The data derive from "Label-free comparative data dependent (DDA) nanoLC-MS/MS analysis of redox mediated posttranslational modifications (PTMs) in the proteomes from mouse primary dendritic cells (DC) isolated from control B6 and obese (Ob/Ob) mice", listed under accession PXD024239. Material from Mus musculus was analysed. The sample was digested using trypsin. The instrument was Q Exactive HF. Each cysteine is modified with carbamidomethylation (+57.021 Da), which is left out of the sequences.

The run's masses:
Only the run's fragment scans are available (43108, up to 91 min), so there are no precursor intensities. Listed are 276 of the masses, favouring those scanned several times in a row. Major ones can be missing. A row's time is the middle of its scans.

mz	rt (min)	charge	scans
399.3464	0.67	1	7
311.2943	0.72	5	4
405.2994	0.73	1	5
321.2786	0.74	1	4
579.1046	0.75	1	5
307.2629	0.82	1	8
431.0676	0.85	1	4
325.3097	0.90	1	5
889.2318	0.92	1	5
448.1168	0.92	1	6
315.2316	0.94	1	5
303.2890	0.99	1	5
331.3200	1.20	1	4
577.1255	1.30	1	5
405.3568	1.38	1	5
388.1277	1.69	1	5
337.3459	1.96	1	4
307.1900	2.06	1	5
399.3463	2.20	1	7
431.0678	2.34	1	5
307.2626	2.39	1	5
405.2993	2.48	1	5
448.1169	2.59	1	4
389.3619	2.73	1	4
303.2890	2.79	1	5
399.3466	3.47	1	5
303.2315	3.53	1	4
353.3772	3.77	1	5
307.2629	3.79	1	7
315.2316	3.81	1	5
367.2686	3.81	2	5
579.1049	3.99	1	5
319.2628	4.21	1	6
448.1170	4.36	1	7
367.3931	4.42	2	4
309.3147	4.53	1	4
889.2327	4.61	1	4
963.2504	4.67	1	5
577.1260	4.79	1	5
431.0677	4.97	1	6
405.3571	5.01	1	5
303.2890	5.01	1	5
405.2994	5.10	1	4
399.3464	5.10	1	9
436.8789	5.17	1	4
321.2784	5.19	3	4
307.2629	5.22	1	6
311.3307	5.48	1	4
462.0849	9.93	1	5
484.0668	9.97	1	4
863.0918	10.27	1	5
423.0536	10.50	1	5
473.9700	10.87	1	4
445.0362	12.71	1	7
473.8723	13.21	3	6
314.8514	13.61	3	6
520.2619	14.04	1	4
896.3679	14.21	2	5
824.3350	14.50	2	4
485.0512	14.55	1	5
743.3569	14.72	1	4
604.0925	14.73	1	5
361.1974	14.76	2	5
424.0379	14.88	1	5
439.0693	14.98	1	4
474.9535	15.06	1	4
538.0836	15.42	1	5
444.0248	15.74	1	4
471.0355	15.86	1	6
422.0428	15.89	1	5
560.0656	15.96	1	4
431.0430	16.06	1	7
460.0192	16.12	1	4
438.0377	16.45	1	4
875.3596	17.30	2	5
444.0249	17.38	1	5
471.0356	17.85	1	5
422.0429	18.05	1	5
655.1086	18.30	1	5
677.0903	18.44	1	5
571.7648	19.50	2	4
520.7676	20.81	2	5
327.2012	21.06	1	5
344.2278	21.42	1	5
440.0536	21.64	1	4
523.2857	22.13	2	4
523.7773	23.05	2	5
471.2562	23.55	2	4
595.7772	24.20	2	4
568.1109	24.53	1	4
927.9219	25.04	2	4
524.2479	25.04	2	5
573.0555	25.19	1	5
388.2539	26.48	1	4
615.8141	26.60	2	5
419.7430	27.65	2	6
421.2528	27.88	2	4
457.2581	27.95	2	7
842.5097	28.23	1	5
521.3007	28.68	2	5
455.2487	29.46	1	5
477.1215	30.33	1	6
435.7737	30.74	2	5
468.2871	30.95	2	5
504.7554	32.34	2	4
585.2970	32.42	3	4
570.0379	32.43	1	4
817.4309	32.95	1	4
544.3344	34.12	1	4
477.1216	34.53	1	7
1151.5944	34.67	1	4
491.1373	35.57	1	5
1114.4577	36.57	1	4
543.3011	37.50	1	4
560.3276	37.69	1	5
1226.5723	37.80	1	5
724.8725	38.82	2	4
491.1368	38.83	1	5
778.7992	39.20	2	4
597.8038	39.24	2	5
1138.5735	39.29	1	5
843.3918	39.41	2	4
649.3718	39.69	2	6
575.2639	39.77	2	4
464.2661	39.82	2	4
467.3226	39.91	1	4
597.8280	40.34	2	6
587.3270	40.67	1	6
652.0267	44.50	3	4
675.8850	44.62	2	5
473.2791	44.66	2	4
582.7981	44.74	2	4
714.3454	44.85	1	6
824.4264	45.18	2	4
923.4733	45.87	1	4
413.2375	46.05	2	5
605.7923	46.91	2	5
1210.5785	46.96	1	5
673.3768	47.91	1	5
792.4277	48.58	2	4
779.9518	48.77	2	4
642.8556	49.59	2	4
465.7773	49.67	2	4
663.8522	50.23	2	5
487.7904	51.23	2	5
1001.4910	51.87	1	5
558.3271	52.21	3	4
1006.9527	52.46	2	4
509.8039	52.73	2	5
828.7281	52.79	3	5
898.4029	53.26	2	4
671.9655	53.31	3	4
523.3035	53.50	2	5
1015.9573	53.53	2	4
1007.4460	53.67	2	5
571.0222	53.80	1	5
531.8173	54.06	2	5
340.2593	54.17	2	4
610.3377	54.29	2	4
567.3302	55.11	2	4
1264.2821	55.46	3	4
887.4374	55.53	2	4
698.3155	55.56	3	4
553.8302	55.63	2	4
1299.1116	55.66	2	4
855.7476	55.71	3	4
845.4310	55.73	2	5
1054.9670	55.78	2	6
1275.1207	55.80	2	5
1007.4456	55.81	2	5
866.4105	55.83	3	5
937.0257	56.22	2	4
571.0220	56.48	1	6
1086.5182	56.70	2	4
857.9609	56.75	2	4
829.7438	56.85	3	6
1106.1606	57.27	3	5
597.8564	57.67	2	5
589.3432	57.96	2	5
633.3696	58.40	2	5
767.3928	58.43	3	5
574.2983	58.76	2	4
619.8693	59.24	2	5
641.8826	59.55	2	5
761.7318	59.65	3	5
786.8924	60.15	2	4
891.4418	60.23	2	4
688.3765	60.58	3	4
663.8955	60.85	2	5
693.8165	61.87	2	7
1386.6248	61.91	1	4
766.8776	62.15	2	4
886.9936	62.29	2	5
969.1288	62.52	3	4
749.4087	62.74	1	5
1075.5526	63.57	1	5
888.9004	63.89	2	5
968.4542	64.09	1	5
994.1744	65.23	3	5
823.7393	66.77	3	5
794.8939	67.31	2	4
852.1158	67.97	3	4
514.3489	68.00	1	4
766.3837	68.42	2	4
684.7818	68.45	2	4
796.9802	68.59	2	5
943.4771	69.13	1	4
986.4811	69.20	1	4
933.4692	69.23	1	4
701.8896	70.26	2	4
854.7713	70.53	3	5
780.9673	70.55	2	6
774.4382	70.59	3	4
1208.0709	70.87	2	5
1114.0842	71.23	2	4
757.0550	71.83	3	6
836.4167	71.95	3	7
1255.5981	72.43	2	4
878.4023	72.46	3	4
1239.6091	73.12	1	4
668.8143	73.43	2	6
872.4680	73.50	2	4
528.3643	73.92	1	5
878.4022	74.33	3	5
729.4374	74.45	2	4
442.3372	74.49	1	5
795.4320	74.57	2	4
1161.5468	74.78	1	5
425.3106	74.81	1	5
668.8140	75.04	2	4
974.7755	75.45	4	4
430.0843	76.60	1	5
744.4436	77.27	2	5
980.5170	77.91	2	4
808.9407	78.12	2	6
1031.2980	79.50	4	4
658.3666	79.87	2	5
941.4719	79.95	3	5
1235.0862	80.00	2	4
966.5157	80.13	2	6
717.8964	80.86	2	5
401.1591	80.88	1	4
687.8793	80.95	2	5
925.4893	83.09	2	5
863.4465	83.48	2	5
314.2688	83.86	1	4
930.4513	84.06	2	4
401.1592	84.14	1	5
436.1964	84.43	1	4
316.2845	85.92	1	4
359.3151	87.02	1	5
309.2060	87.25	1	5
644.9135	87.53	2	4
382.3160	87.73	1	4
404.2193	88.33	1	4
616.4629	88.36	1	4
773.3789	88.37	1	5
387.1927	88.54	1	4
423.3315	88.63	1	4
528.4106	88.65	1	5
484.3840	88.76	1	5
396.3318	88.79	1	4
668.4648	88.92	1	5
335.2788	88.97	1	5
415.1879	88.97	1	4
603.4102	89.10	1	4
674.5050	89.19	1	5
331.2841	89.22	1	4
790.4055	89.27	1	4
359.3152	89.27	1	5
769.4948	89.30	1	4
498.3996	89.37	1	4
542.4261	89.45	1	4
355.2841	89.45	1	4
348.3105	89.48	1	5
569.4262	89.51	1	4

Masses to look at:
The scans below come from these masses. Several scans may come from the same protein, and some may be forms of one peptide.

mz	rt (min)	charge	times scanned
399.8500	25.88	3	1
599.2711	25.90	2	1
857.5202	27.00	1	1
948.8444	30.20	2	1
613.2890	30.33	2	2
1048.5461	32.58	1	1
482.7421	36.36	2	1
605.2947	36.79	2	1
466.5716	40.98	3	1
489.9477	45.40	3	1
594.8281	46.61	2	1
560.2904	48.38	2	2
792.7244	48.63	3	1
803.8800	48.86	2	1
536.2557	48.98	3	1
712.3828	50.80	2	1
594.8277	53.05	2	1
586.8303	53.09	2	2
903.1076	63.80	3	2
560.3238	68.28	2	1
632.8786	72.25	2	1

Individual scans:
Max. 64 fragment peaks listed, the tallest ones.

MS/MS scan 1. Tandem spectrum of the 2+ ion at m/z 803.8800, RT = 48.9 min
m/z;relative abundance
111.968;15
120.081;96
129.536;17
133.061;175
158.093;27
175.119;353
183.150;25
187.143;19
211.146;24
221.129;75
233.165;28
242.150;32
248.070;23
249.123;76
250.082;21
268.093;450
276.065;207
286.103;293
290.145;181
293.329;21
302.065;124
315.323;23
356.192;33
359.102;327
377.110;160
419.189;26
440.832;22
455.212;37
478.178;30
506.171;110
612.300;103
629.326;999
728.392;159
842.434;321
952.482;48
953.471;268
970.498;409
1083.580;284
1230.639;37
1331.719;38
Putative IDs:
  DCTFIQNVPLEDR, 99%
Source protein: Heterogeneous nuclear ribonucleoprotein U (Hnrnpu, Q8VEK3)
Marked peaks: 120.081 F immonium, 158.093 y1-NH3, 175.119 y1, 183.150 PL-CO internal, 211.146 PL internal, 221.129 TF-CO internal, 242.150 IQ internal, 248.070 a2, 249.123 TF internal, 276.065 b2, 290.145 y2, 356.192 y6-NH3++, 359.102 b3-H2O, 377.110 b3, 419.189 y3, 455.212 PLED internal, 506.171 b4-H2O, 612.300 y5-NH3, 629.326 y5, 728.392 y6, 842.434 y7, 952.482 y8-H2O, 953.471 y8-NH3, 970.498 y8, 1083.580 y9, 1230.639 y10

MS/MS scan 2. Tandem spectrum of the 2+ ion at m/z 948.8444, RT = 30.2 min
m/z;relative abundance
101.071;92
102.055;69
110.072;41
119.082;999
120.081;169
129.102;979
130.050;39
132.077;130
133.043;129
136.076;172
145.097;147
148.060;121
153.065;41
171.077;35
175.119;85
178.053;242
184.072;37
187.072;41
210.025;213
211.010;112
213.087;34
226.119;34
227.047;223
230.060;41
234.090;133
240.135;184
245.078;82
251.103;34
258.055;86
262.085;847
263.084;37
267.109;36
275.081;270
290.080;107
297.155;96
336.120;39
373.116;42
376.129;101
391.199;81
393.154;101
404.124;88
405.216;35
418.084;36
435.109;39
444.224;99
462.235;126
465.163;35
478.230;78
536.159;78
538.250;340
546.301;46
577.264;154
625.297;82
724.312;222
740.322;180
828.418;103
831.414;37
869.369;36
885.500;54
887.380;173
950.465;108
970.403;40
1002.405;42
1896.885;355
Putative IDs:
  TCNCETEDYGEKFDE, 99%
Source protein: Heterogeneous nuclear ribonucleoprotein U (Hnrnpu, Q8VEK3)
Marked peaks: 102.055 E immonium, 120.081 F immonium, 130.050 y1-H2O, 133.043 C(cam) immonium, 136.076 Y immonium, 148.060 y1, 234.090 a2, 245.078 y2-H2O, 262.085 b2, 263.084 y2, 336.120 DYG internal, 376.129 b3, 391.199 KFD internal, 404.124 NCE internal, 405.216 EKF internal, 435.109 CNC internal, 462.235 GEKF internal, 465.163 EDYG internal, 478.230 YGEK internal, 536.159 b4, 538.250 y4, 724.312 y6, 869.369 y7-H2O, 887.380 y7, 1002.405 y8

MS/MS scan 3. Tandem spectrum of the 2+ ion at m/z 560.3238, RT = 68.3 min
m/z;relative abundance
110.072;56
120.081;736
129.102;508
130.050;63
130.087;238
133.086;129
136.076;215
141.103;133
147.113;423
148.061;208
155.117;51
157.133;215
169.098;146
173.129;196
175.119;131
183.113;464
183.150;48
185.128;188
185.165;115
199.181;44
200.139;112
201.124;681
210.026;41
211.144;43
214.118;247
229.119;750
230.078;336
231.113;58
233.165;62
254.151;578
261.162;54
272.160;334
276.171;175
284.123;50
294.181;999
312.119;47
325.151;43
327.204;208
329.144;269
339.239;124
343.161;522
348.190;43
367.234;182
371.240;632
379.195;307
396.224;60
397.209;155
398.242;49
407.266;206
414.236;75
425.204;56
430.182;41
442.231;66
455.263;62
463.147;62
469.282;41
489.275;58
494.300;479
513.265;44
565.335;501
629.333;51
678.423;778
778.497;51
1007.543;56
Putative IDs:
  LDNVLASIFK, 99%
Source protein: B-cell scaffold protein with ankyrin repeats (Bank1, Q80VH0)
Marked peaks: 120.081 F immonium, 129.102 y1-H2O, 130.087 y1-NH3, 147.113 y1, 157.133 LA-CO internal, 185.128 LA internal, 201.124 a2, 214.118 NV internal, 229.119 b2, 230.078 DN internal, 233.165 IF-CO internal, 254.151 LAS-H2O internal, 261.162 IF internal, 272.160 LAS internal, 276.171 y2-H2O, 294.181 y2, 325.151 b3-H2O, 327.204 NVL internal, 329.144 DNV internal, 343.161 b3, 348.190 SIF internal, 398.242 NVLA internal, 407.266 y3, 414.236 a4, 425.204 b4-NH3, 442.231 b4, 494.300 y4, 565.335 y5, 678.423 y6

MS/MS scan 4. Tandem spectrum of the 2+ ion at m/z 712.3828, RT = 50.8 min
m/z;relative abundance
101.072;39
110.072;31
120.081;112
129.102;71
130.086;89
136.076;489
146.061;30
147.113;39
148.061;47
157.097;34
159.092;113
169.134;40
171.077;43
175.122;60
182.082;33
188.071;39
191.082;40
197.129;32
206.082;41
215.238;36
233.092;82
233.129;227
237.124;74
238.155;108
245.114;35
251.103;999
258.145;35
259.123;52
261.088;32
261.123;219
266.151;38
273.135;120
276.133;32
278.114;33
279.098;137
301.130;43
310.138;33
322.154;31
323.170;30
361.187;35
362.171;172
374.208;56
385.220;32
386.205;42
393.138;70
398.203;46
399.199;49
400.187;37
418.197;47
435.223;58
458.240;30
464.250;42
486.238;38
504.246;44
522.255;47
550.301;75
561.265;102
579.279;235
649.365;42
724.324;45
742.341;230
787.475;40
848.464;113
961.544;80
Putative IDs:
  TTPYIAQVFQQK, 85%
Source protein: B-cell scaffold protein with ankyrin repeats (Bank1, Q80VH0)
Marked peaks: 101.072 Q immonium, 120.081 F immonium, 129.102 y1-H2O, 130.086 y1-NH3, 136.076 Y immonium, 147.113 y1, 258.145 y2-NH3, 385.220 y3-H2O, 386.205 y3-NH3, 550.301 y4, 649.365 y5, 848.464 y7, 961.544 y8

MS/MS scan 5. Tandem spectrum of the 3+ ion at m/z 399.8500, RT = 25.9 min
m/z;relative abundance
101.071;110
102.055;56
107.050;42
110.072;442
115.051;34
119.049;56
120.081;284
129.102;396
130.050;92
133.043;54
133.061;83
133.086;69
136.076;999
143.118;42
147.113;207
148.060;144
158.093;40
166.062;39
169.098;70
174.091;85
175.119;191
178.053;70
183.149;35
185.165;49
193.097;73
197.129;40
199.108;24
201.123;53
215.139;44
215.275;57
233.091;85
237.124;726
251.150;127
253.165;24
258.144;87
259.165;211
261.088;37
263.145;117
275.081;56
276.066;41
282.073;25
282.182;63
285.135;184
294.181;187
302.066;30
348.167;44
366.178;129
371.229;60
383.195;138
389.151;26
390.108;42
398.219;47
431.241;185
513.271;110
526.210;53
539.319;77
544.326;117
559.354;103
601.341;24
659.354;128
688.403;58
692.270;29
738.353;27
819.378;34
Putative IDs:
  TYNCDLHFK, 95%
Source protein: Heterogeneous nuclear ribonucleoprotein U (Hnrnpu, Q8VEK3) (or a close relative)
Marked peaks: 110.072 H immonium, 120.081 F immonium, 129.102 y1-H2O, 133.043 C(cam) immonium, 136.076 Y immonium, 147.113 y1, 237.124 a2, 251.150 LH internal, 275.081 NC internal, 276.066 CD internal, 285.135 HF internal, 294.181 y2, 366.178 DLH internal, 389.151 CDL internal, 390.108 NCD internal, 398.219 LHF internal, 431.241 y3, 526.210 CDLH internal, 544.326 y4, 659.354 y5, 819.378 y6

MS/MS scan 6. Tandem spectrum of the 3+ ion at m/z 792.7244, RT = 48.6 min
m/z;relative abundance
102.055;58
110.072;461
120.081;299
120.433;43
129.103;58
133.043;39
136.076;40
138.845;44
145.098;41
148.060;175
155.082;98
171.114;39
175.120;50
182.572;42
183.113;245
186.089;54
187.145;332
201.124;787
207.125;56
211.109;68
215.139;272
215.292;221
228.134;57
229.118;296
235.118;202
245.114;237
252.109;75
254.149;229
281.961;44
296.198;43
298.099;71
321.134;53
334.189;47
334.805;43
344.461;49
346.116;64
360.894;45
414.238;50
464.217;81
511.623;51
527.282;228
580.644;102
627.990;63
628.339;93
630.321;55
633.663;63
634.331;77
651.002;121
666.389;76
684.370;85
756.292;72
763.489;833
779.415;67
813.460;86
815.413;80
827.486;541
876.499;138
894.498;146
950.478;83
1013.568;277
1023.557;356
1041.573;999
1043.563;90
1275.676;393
Putative IDs:
  EVLADRPLFPHVLCHNCAVE, 80%
Source protein: Heterogeneous nuclear ribonucleoprotein U (Hnrnpu, Q8VEK3), if the peptide is right
Marked peaks: 102.055 a1, 110.072 H immonium, 120.081 F immonium, 133.043 C(cam) immonium, 148.060 y1, 171.114 AV internal, 201.124 a2, 207.125 PH-CO internal, 211.109 b2-H2O, 229.118 b2, 235.118 PH internal, 252.109 HN internal, 298.099 CH internal, 334.189 PHV internal, 346.116 NCA internal, 684.370 b6, 876.499 b8-H2O, 894.498 b8, 1023.557 b9-H2O, 1041.573 b9, 1275.676 b11

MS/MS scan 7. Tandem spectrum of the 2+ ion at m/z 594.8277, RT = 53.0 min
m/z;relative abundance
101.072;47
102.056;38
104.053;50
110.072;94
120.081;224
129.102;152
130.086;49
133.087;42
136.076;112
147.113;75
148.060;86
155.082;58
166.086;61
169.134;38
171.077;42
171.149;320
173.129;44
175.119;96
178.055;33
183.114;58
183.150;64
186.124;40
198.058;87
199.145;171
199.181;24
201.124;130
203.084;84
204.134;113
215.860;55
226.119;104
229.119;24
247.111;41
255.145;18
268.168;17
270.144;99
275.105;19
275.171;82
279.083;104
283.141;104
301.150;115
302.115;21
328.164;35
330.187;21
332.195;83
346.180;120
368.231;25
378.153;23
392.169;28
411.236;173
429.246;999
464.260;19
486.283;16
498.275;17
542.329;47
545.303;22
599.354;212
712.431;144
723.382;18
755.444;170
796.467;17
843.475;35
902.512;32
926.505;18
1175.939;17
Putative IDs:
  VVM[+15.9949]MIGLPGAGK, 98%
Source protein: Heterogeneous nuclear ribonucleoprotein U (Hnrnpu, Q8VEK3)
Marked peaks: 104.053 M immonium, 129.102 y1-H2O, 130.086 y1-NH3, 147.113 y1, 155.082 PG internal, 171.149 a2, 186.124 y2-H2O, 199.145 b2, 204.134 y2, 226.119 PGA internal, 247.111 VM[+15.9949] internal, 268.168 GLP internal, 275.171 y3, 279.083 M[+15.9949]M internal, 283.141 PGAG internal, 328.164 b3-H2O, 332.195 y4, 346.180 b3, 378.153 VM[+15.9949]M internal, 392.169 M[+15.9949]MI internal, 429.246 y5, 542.329 y6, 599.354 y7, 712.431 y8, 843.475 y9

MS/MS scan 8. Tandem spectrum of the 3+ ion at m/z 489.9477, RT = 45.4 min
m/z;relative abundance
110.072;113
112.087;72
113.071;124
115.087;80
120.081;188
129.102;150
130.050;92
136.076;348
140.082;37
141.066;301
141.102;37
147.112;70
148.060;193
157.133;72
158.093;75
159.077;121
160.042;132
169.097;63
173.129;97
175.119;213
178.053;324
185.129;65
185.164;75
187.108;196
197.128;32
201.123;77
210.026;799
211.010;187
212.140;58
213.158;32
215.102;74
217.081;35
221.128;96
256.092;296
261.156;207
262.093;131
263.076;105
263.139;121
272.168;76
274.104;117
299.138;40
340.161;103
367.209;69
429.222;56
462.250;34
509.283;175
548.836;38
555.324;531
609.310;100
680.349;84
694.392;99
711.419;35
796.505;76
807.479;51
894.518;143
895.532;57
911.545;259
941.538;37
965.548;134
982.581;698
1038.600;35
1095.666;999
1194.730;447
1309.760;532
Putative IDs:
  GTDVLASLRPSVPR, 99%
Source protein: B-cell scaffold protein with ankyrin repeats (Bank1, Q80VH0)
Marked peaks: 112.087 R-NH3 immonium, 141.066 b2-H2O, 157.133 LA-CO internal, 158.093 y1-NH3, 159.077 b2, 169.097 SV-H2O internal, 173.129 SL-CO internal, 175.119 y1, 185.129 LA internal, 185.164 VL-CO internal, 187.108 SV internal, 197.128 VP internal, 201.123 SL internal, 213.158 VL internal, 215.102 DV internal, 217.081 TD internal, 221.128 y4-NH3++, 256.092 b3-H2O, 274.104 b3, 555.324 y5, 807.479 y7-NH3, 894.518 y8-NH3, 911.545 y8, 965.548 y9-NH3, 982.581 y9, 1095.666 y10, 1194.730 y11, 1309.760 y12

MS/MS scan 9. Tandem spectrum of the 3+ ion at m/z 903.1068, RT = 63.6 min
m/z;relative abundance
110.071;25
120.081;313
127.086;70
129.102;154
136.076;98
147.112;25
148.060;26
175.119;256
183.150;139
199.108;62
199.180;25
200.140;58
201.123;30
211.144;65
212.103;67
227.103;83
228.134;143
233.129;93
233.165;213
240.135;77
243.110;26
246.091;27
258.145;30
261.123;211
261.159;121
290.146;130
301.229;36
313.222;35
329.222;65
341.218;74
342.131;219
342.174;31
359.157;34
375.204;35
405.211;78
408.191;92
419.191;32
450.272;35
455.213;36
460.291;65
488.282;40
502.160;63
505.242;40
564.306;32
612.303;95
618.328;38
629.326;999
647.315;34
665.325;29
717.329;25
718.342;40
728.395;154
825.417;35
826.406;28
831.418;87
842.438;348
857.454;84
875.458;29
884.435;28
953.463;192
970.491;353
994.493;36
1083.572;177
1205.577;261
Relative to scan 1, the neutral mass is about 1100.55 Da heavier. Shared peaks include that scan's y1, y2, y3, y5, y6, y7, y8 and y9.
Putative IDs:
  EKPYFPIPEDCTFIQNVPLEDR, 99%
Source protein: Heterogeneous nuclear ribonucleoprotein U (Hnrnpu, Q8VEK3)
Marked peaks: 120.081 F immonium, 136.076 Y immonium, 175.119 y1, 183.150 PI-CO internal, 199.108 PE-CO internal, 211.144 PI internal, 227.103 PE internal, 233.129 PY-CO internal, 233.165 FI-CO internal, 240.135 b2-H2O, 243.110 QN internal, 258.145 b2, 261.123 PY internal, 261.159 FI internal, 290.146 y2, 342.131 PED internal, 342.174 QNV internal, 408.191 PYF internal, 419.191 y3, 455.213 IPED internal, 502.160 PEDC internal, 505.242 PYFP internal, 612.303 y5-NH3, 618.328 PYFPI internal, 629.326 y5, 647.315 b5-H2O, 665.325 b5, 728.395 y6, 825.417 y7-NH3, 842.438 y7, 857.454 b7-H2O, 875.458 b7, 953.463 y8-NH3, 970.491 y8, 1083.572 y9

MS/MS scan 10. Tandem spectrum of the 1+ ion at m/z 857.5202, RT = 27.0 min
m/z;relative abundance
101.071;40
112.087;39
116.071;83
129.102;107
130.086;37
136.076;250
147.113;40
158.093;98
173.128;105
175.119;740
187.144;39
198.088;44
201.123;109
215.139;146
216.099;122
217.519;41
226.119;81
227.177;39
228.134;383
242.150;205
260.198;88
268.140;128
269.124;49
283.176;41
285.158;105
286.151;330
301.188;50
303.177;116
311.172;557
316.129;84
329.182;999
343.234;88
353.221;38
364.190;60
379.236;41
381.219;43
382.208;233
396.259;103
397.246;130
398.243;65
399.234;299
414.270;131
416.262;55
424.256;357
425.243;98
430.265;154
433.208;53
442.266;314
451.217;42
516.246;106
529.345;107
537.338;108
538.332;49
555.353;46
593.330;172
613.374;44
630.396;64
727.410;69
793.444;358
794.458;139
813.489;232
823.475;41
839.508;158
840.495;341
Putative IDs:
  LNTLLQR, 98%
Source protein: Heterogeneous nuclear ribonucleoprotein U (Hnrnpu, Q8VEK3)
Marked peaks: 101.071 Q immonium, 112.087 R-NH3 immonium, 175.119 y1, 187.144 TL-CO internal, 198.088 NT-H2O internal, 215.139 TL internal, 216.099 NT internal, 227.177 LL internal, 228.134 b2, 242.150 LQ internal, 301.188 a3, 303.177 y2, 329.182 b3, 414.270 a4, 416.262 y3, 424.256 b4-H2O, 425.243 b4-NH3, 442.266 b4, 529.345 y4, 537.338 b5-H2O, 555.353 b5, 613.374 y5-NH3, 630.396 y5, 727.410 y6-NH3, 839.508 prec-H2O, 840.495 prec-NH3

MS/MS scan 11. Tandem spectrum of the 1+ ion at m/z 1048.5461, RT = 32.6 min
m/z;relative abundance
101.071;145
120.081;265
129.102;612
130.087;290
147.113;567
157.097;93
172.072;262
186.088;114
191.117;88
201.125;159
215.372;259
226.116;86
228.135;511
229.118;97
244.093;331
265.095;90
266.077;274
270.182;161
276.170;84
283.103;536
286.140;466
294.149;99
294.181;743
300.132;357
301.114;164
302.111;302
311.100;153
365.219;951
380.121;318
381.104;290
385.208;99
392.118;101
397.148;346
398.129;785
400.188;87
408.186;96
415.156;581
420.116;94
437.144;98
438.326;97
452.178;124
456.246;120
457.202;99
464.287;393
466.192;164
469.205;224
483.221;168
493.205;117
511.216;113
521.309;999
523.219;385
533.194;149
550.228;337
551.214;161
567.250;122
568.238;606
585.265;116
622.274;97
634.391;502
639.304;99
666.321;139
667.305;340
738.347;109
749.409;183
Putative IDs:
  NGQDLGVAFK, 99%
Source protein: Heterogeneous nuclear ribonucleoprotein U (Hnrnpu, Q8VEK3)
Marked peaks: 101.071 Q immonium, 120.081 F immonium, 129.102 y1-H2O, 147.113 y1, 157.097 GV internal, 172.072 b2, 186.088 GQ internal, 201.125 DL-CO internal, 228.135 GVA internal, 229.118 DL internal, 244.093 QD internal, 270.182 LGV internal, 276.170 y2-H2O, 286.140 DLG internal, 294.181 y2, 300.132 b3, 301.114 GQD internal, 365.219 y3, 385.208 DLGV internal, 415.156 b4, 464.287 y4, 511.216 b5-NH3, 521.309 y5, 567.250 b6-H2O, 568.238 b6-NH3, 585.265 b6, 634.391 y6, 666.321 b7-H2O, 667.305 b7-NH3, 738.347 b8-NH3

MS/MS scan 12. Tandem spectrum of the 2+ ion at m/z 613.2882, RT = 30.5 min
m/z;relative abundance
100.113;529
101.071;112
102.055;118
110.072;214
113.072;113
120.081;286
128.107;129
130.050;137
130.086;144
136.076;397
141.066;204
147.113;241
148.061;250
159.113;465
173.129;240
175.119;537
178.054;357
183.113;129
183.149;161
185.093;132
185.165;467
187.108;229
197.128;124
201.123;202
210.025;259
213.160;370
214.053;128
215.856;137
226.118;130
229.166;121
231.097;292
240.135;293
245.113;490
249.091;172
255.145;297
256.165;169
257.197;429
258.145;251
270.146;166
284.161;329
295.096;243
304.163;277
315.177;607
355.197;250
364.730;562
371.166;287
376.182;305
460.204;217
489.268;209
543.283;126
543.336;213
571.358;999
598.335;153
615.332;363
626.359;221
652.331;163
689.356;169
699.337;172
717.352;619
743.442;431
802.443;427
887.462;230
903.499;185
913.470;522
Putative IDs:
  DRLSASSLTM[+15.9949]E, 60%
Source protein: Heterogeneous nuclear ribonucleoprotein U (Hnrnpu, Q8VEK3), if the peptide is right
Marked peaks: 102.055 E immonium, 130.050 y1-H2O, 148.061 y1, 231.097 y2-CH4SO, 295.096 y2, 543.283 b5, 689.356 a7, 699.337 b7-H2O, 717.352 b7, 913.470 b9-H2O

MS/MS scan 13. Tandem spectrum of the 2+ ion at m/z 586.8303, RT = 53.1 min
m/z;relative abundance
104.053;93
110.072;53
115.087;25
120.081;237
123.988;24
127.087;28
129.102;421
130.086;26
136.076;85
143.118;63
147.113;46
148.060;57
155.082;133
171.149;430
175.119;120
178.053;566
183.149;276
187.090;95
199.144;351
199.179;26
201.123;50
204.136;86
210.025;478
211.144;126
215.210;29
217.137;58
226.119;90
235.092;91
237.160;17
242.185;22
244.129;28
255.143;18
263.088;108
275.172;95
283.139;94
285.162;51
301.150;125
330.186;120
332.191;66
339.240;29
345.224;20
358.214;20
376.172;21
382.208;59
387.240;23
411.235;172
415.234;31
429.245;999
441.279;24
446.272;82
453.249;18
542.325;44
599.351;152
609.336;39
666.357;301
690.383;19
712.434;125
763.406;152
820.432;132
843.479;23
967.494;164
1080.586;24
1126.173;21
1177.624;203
Against scan 7, this peptide measures about 15.99 Da lighter. Shared peaks include scan 7's y2, y3, y4, y5, y6, y7, y8 and y9. Shifted by that mass: scan 7's b3 to 330.186.
Putative IDs:
  VVMMIGLPGAGK, 99%
Source protein: Heterogeneous nuclear ribonucleoprotein U (Hnrnpu, Q8VEK3)
Marked peaks: 104.053 M immonium, 129.102 y1-H2O, 130.086 y1-NH3, 147.113 y1, 171.149 a2, 199.144 b2, 204.136 y2, 226.119 PGA internal, 275.172 y3, 283.139 PGAG internal, 330.186 b3, 332.191 y4, 376.172 MMI internal, 429.245 y5, 542.325 y6, 599.351 y7, 712.434 y8, 843.479 y9

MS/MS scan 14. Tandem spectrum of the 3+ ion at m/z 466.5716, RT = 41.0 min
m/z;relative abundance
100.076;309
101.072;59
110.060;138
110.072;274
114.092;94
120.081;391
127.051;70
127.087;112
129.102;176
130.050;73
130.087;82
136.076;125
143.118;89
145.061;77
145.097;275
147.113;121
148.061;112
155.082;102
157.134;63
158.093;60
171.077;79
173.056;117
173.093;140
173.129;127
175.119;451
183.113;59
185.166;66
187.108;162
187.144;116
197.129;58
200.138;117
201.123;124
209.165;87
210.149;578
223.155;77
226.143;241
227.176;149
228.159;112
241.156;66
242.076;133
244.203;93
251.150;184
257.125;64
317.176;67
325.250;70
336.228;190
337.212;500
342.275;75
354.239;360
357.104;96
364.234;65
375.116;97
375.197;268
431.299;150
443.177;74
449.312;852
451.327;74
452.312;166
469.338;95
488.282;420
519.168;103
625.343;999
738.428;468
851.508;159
Putative IDs:
  ATDGSDLLHIAER, 99%
Source protein: B-cell scaffold protein with ankyrin repeats (Bank1, Q80VH0)
Marked peaks: 110.072 H immonium, 145.097 a2, 155.082 b2-H2O, 158.093 y1-NH3, 173.093 b2, 175.119 y1, 364.234 LLH internal, 375.116 DGSD internal, 375.197 y3, 488.282 y4, 625.343 y5, 738.428 y6, 851.508 y7

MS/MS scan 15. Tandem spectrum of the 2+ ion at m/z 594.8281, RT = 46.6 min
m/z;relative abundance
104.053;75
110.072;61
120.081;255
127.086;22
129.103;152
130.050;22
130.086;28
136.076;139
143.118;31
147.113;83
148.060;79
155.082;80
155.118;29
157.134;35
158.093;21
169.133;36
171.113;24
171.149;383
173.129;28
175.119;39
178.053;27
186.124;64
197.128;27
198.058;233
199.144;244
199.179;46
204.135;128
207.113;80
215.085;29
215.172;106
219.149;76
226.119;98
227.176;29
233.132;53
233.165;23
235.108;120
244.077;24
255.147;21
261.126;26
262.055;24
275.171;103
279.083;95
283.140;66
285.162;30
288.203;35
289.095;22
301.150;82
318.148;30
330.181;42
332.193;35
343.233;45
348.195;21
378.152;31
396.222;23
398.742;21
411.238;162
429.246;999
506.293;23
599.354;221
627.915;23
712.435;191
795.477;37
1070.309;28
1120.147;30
The same precursor as scan 7, but 6 min earlier. A modification may sit on another residue here, which would move the fragments between the two sites. The peaks in common include scan 7's b2, y1, y2, y3, y4, y5, y7 and y8.
Putative IDs:
  VVMM[+15.9949]IGLPGAGK, 95%
Source protein: Heterogeneous nuclear ribonucleoprotein U (Hnrnpu, Q8VEK3)
Marked peaks: 104.053 M immonium, 127.086 PG-CO internal, 129.103 y1-H2O, 130.086 y1-NH3, 143.118 IG-CO internal, 147.113 y1, 155.082 PG internal, 171.113 IG internal, 171.149 a2, 186.124 y2-H2O, 199.144 b2, 204.135 y2, 226.119 PGA internal, 233.132 M[+15.9949]I-CO internal, 261.126 M[+15.9949]I internal, 275.171 y3, 279.083 MM[+15.9949] internal, 283.140 PGAG internal, 318.148 M[+15.9949]IG internal, 330.181 b3, 332.193 y4, 378.152 VMM[+15.9949] internal, 429.246 y5, 599.354 y7, 712.435 y8, 795.477 y9-CH4SO

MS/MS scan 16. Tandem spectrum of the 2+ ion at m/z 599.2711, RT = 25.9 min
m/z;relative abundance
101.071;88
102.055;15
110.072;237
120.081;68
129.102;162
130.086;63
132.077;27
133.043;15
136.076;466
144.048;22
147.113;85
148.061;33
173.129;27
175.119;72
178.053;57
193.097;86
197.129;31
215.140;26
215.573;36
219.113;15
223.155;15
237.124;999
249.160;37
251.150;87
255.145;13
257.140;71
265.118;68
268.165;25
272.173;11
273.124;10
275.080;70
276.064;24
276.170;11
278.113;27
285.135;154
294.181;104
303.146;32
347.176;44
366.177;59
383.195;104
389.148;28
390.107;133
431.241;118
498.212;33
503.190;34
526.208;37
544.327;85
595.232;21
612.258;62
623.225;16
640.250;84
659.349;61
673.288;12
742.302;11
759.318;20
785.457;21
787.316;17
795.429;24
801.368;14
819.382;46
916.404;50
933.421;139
The same neutral mass as scan 5, at another charge and at about the same time. Shared peaks include that scan's y1, y2, y3, y4, y5 and y6.
Putative IDs:
  TYNCDLHFK, 99%
Source protein: Heterogeneous nuclear ribonucleoprotein U (Hnrnpu, Q8VEK3) (or a close relative)
Marked peaks: 110.072 H immonium, 120.081 F immonium, 129.102 y1-H2O, 130.086 y1-NH3, 133.043 C(cam) immonium, 136.076 Y immonium, 147.113 y1, 223.155 LH-CO internal, 237.124 a2, 251.150 LH internal, 257.140 HF-CO internal, 265.118 b2, 275.080 NC internal, 276.064 CD internal, 276.170 y2-H2O, 278.113 YN internal, 285.135 HF internal, 294.181 y2, 366.177 DLH internal, 389.148 CDL internal, 390.107 NCD internal, 431.241 y3, 503.190 NCDL internal, 526.208 CDLH internal, 544.327 y4, 659.349 y5, 801.368 y6-H2O, 819.382 y6, 916.404 y7-NH3, 933.421 y7

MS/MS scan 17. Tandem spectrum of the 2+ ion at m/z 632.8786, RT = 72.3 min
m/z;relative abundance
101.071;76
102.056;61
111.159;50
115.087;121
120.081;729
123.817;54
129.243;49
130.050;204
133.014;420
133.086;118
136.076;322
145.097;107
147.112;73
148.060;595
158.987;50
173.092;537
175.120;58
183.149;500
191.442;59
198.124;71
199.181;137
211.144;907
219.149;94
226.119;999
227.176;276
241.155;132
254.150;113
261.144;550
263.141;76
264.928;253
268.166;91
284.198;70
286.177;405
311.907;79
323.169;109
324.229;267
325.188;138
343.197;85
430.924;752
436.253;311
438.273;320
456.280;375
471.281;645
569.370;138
Putative IDs:
  TAILGLPQPLLE, 98%
Source protein: Exportin-5 (Xpo5, Q924C1)
Marked peaks: 101.071 Q immonium, 102.056 E immonium, 130.050 y1-H2O, 145.097 a2, 148.060 y1, 173.092 b2, 261.144 y2, 268.166 b3-H2O, 284.198 ILG internal, 286.177 b3, 323.169 PQP internal, 324.229 PLL internal, 436.253 LPQP internal, 438.273 b5-H2O, 456.280 b5, 471.281 y4, 569.370 b6

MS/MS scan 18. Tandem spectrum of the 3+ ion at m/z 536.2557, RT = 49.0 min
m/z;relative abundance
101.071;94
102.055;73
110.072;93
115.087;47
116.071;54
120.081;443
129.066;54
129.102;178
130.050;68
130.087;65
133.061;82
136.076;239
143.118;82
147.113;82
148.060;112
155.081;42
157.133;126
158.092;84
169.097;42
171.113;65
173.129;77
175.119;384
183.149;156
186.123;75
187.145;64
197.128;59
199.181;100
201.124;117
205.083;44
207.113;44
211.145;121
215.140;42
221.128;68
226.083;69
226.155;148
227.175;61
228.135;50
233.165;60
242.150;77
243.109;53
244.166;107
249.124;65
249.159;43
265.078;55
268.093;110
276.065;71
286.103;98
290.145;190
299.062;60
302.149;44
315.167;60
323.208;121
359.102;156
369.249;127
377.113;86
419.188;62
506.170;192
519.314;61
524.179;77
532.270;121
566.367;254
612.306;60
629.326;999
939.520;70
Same neutral mass as scan 1, in a different charge state and at about the same time. Recurring here: scan 1's b2, b3, y1, y2, y3 and y5.
Putative IDs:
  DCTFIQNVPLEDR, 99%
Source protein: Heterogeneous nuclear ribonucleoprotein U (Hnrnpu, Q8VEK3)
Marked peaks: 101.071 Q immonium, 102.055 E immonium, 120.081 F immonium, 158.092 y1-NH3, 175.119 y1, 183.149 PL-CO internal, 197.128 VP internal, 211.145 PL internal, 221.128 TF-CO internal, 242.150 IQ internal, 243.109 QN internal, 249.124 TF internal, 276.065 b2, 290.145 y2, 315.167 y5++, 359.102 b3-H2O, 377.113 b3, 419.188 y3, 506.170 b4-H2O, 524.179 b4, 532.270 y4, 612.306 y5-NH3, 629.326 y5

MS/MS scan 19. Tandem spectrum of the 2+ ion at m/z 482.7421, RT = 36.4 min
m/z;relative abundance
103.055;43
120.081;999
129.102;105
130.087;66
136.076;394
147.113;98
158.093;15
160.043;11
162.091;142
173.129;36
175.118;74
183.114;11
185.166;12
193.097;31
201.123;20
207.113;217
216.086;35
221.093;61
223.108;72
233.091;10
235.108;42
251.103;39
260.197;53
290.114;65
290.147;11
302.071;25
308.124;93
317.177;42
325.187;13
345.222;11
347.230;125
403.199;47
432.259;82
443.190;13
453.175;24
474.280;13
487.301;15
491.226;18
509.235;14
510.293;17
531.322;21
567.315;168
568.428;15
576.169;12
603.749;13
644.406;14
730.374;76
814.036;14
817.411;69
Putative IDs:
  FSYGYSLK, 99%
Source protein: Heterogeneous nuclear ribonucleoprotein U (Hnrnpu, Q8VEK3)
Marked peaks: 120.081 F immonium, 129.102 y1-H2O, 130.087 y1-NH3, 136.076 Y immonium, 147.113 y1, 173.129 SL-CO internal, 183.114 SL-H2O internal, 193.097 YG-CO internal, 201.123 SL internal, 207.113 a2, 221.093 YG internal, 223.108 SY-CO internal, 233.091 SY-H2O internal, 235.108 b2, 251.103 SY internal, 260.197 y2, 290.114 SYG-H2O internal, 308.124 SYG internal, 347.230 y3, 510.293 y4, 567.315 y5, 730.374 y6, 817.411 y7

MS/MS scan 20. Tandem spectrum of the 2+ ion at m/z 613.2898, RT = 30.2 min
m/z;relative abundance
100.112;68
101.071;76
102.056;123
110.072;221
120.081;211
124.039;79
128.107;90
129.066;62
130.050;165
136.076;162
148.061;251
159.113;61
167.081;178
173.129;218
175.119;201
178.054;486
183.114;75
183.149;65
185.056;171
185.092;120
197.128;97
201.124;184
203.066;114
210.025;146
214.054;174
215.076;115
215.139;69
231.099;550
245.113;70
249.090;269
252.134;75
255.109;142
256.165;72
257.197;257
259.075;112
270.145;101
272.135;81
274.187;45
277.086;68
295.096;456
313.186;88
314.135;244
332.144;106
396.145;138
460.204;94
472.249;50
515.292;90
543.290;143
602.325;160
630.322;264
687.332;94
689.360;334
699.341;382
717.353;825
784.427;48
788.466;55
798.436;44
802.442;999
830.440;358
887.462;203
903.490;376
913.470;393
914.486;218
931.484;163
Putative IDs:
  DRLSASSLTM[+15.9949]E, 99%
Source protein: Heterogeneous nuclear ribonucleoprotein U (Hnrnpu, Q8VEK3)
Marked peaks: 102.056 E immonium, 130.050 y1-H2O, 148.061 y1, 231.099 y2-CH4SO, 255.109 b2-NH3, 272.135 b2, 277.086 y2-H2O, 295.096 y2, 332.144 y3-CH4SO, 396.145 y3, 472.249 b4, 515.292 a5, 543.290 b5, 602.325 a6, 630.322 b6, 689.360 a7, 699.341 b7-H2O, 717.353 b7, 802.442 a8, 830.440 b8, 903.490 a9, 913.470 b9-H2O, 931.484 b9

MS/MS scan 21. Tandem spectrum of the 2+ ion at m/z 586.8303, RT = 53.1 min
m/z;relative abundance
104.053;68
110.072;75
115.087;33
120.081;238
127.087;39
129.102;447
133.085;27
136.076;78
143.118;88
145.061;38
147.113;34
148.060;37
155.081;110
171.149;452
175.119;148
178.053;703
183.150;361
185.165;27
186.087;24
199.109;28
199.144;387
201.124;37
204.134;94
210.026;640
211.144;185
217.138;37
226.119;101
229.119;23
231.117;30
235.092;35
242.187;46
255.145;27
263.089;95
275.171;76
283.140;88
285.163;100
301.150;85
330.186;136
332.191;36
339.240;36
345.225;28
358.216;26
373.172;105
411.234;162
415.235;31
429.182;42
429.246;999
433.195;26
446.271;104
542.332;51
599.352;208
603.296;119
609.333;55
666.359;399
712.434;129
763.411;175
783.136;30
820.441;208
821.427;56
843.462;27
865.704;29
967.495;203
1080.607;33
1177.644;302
The same precursor as scan 13 and at about the same time. Shared peaks include that scan's y2, y3, y4, y5, y6, y7, y8 and y9.
Putative IDs:
  VVMMIGLPGAGK, 99%
Source protein: Heterogeneous nuclear ribonucleoprotein U (Hnrnpu, Q8VEK3)
Marked peaks: 104.053 M immonium, 129.102 y1-H2O, 147.113 y1, 171.149 a2, 186.087 GAG internal, 199.144 b2, 204.134 y2, 226.119 PGA internal, 275.171 y3, 283.140 PGAG internal, 330.186 b3, 332.191 y4, 415.235 MIGL internal, 429.246 y5, 433.195 MMIG internal, 542.332 y6, 599.352 y7, 712.434 y8, 843.462 y9

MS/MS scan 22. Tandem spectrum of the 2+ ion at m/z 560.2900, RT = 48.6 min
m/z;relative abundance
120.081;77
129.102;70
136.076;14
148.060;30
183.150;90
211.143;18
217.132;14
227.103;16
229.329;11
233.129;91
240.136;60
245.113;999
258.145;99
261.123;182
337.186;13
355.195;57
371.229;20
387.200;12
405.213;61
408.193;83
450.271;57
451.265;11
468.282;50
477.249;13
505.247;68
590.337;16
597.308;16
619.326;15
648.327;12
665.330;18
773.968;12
Putative IDs:
  EKPYFPIPE, 99%
Source protein: Heterogeneous nuclear ribonucleoprotein U (Hnrnpu, Q8VEK3)
Marked peaks: 120.081 F immonium, 136.076 Y immonium, 148.060 y1, 183.150 PI-CO internal, 211.143 PI internal, 227.103 y2-H2O, 233.129 PY-CO internal, 240.136 b2-H2O, 245.113 y2, 258.145 b2, 261.123 PY internal, 337.186 b3-H2O, 355.195 b3, 408.193 PYF internal, 505.247 PYFP internal, 665.330 b5

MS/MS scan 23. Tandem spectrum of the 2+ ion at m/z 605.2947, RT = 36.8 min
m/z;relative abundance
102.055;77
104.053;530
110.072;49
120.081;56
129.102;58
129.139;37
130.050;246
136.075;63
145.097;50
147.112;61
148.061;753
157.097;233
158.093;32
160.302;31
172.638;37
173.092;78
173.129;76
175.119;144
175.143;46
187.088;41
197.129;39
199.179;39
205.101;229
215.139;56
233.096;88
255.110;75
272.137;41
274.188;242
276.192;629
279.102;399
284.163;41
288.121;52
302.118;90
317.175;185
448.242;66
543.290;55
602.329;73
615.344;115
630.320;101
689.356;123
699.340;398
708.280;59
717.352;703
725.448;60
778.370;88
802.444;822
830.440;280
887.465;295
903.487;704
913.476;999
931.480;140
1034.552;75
Against scan 20, the neutral mass is about 15.99 Da lighter. The peaks in common include scan 20's b2, b5, b6, b7, b8, b9 and y1. Moved by the same mass: that scan's y2 to 279.102.
Putative IDs:
  DRLSASSLTME, 99%
Source protein: Heterogeneous nuclear ribonucleoprotein U (Hnrnpu, Q8VEK3)
Marked peaks: 102.055 E immonium, 104.053 M immonium, 130.050 y1-H2O, 148.061 y1, 197.129 LT-H2O internal, 205.101 TM-CO internal, 215.139 LT internal, 233.096 TM internal, 255.110 b2-NH3, 272.137 b2, 279.102 y2, 543.290 b5, 602.329 a6, 630.320 b6, 689.356 a7, 699.340 b7-H2O, 717.352 b7, 802.444 a8, 830.440 b8, 903.487 a9, 913.476 b9-H2O, 931.480 b9

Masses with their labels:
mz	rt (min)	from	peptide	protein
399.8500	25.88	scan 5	TYNCDLHFK	Hnrnpu (or a close relative)
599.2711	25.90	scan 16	TYNCDLHFK	Hnrnpu (or a close relative)
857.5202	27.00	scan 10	LNTLLQR	Hnrnpu
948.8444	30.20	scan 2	TCNCETEDYGEKFDE	Hnrnpu
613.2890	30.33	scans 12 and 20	DRLSASSLTM[+15.9949]E	Hnrnpu
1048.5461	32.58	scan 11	NGQDLGVAFK	Hnrnpu
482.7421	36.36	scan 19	FSYGYSLK	Hnrnpu
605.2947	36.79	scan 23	DRLSASSLTME	Hnrnpu
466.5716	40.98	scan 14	ATDGSDLLHIAER	Bank1
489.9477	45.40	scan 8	GTDVLASLRPSVPR	Bank1
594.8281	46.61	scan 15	VVMM[+15.9949]IGLPGAGK	Hnrnpu
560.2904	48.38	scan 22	EKPYFPIPE	Hnrnpu
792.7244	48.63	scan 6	EVLADRPLFPHVLCHNCAVE (uncertain)	Hnrnpu, if the peptide is right
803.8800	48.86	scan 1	DCTFIQNVPLEDR	Hnrnpu
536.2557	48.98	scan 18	DCTFIQNVPLEDR	Hnrnpu
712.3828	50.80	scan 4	TTPYIAQVFQQK	Bank1
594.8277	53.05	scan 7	VVM[+15.9949]MIGLPGAGK	Hnrnpu
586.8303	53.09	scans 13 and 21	VVMMIGLPGAGK	Hnrnpu
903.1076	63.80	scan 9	EKPYFPIPEDCTFIQNVPLEDR	Hnrnpu
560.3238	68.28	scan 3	LDNVLASIFK	Bank1
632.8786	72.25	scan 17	TAILGLPQPLLE	Xpo5

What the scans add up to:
- Scans 1, 2, 5, 7, 9, 10, 11, 13, 15, 16, 18, 19, 20, 21, 22 and 23: 10 peptides of Heterogeneous nuclear ribonucleoprotein U (Hnrnpu, Q8VEK3). These scans cover residues 268-276, 280-290, 353-360, 364-378, 400-409, 439-460, 475-486 and 528-534 of its 800 residues. 1 of the peptides could also come from a close relative. Scans 6 and 12 may belong here too.
- Scans 3, 4, 8 and 14: 4 peptides of B-cell scaffold protein with ankyrin repeats (Bank1, Q80VH0). These scans cover residues 183-196, 306-315, 375-387 and 626-637 of its 783 residues.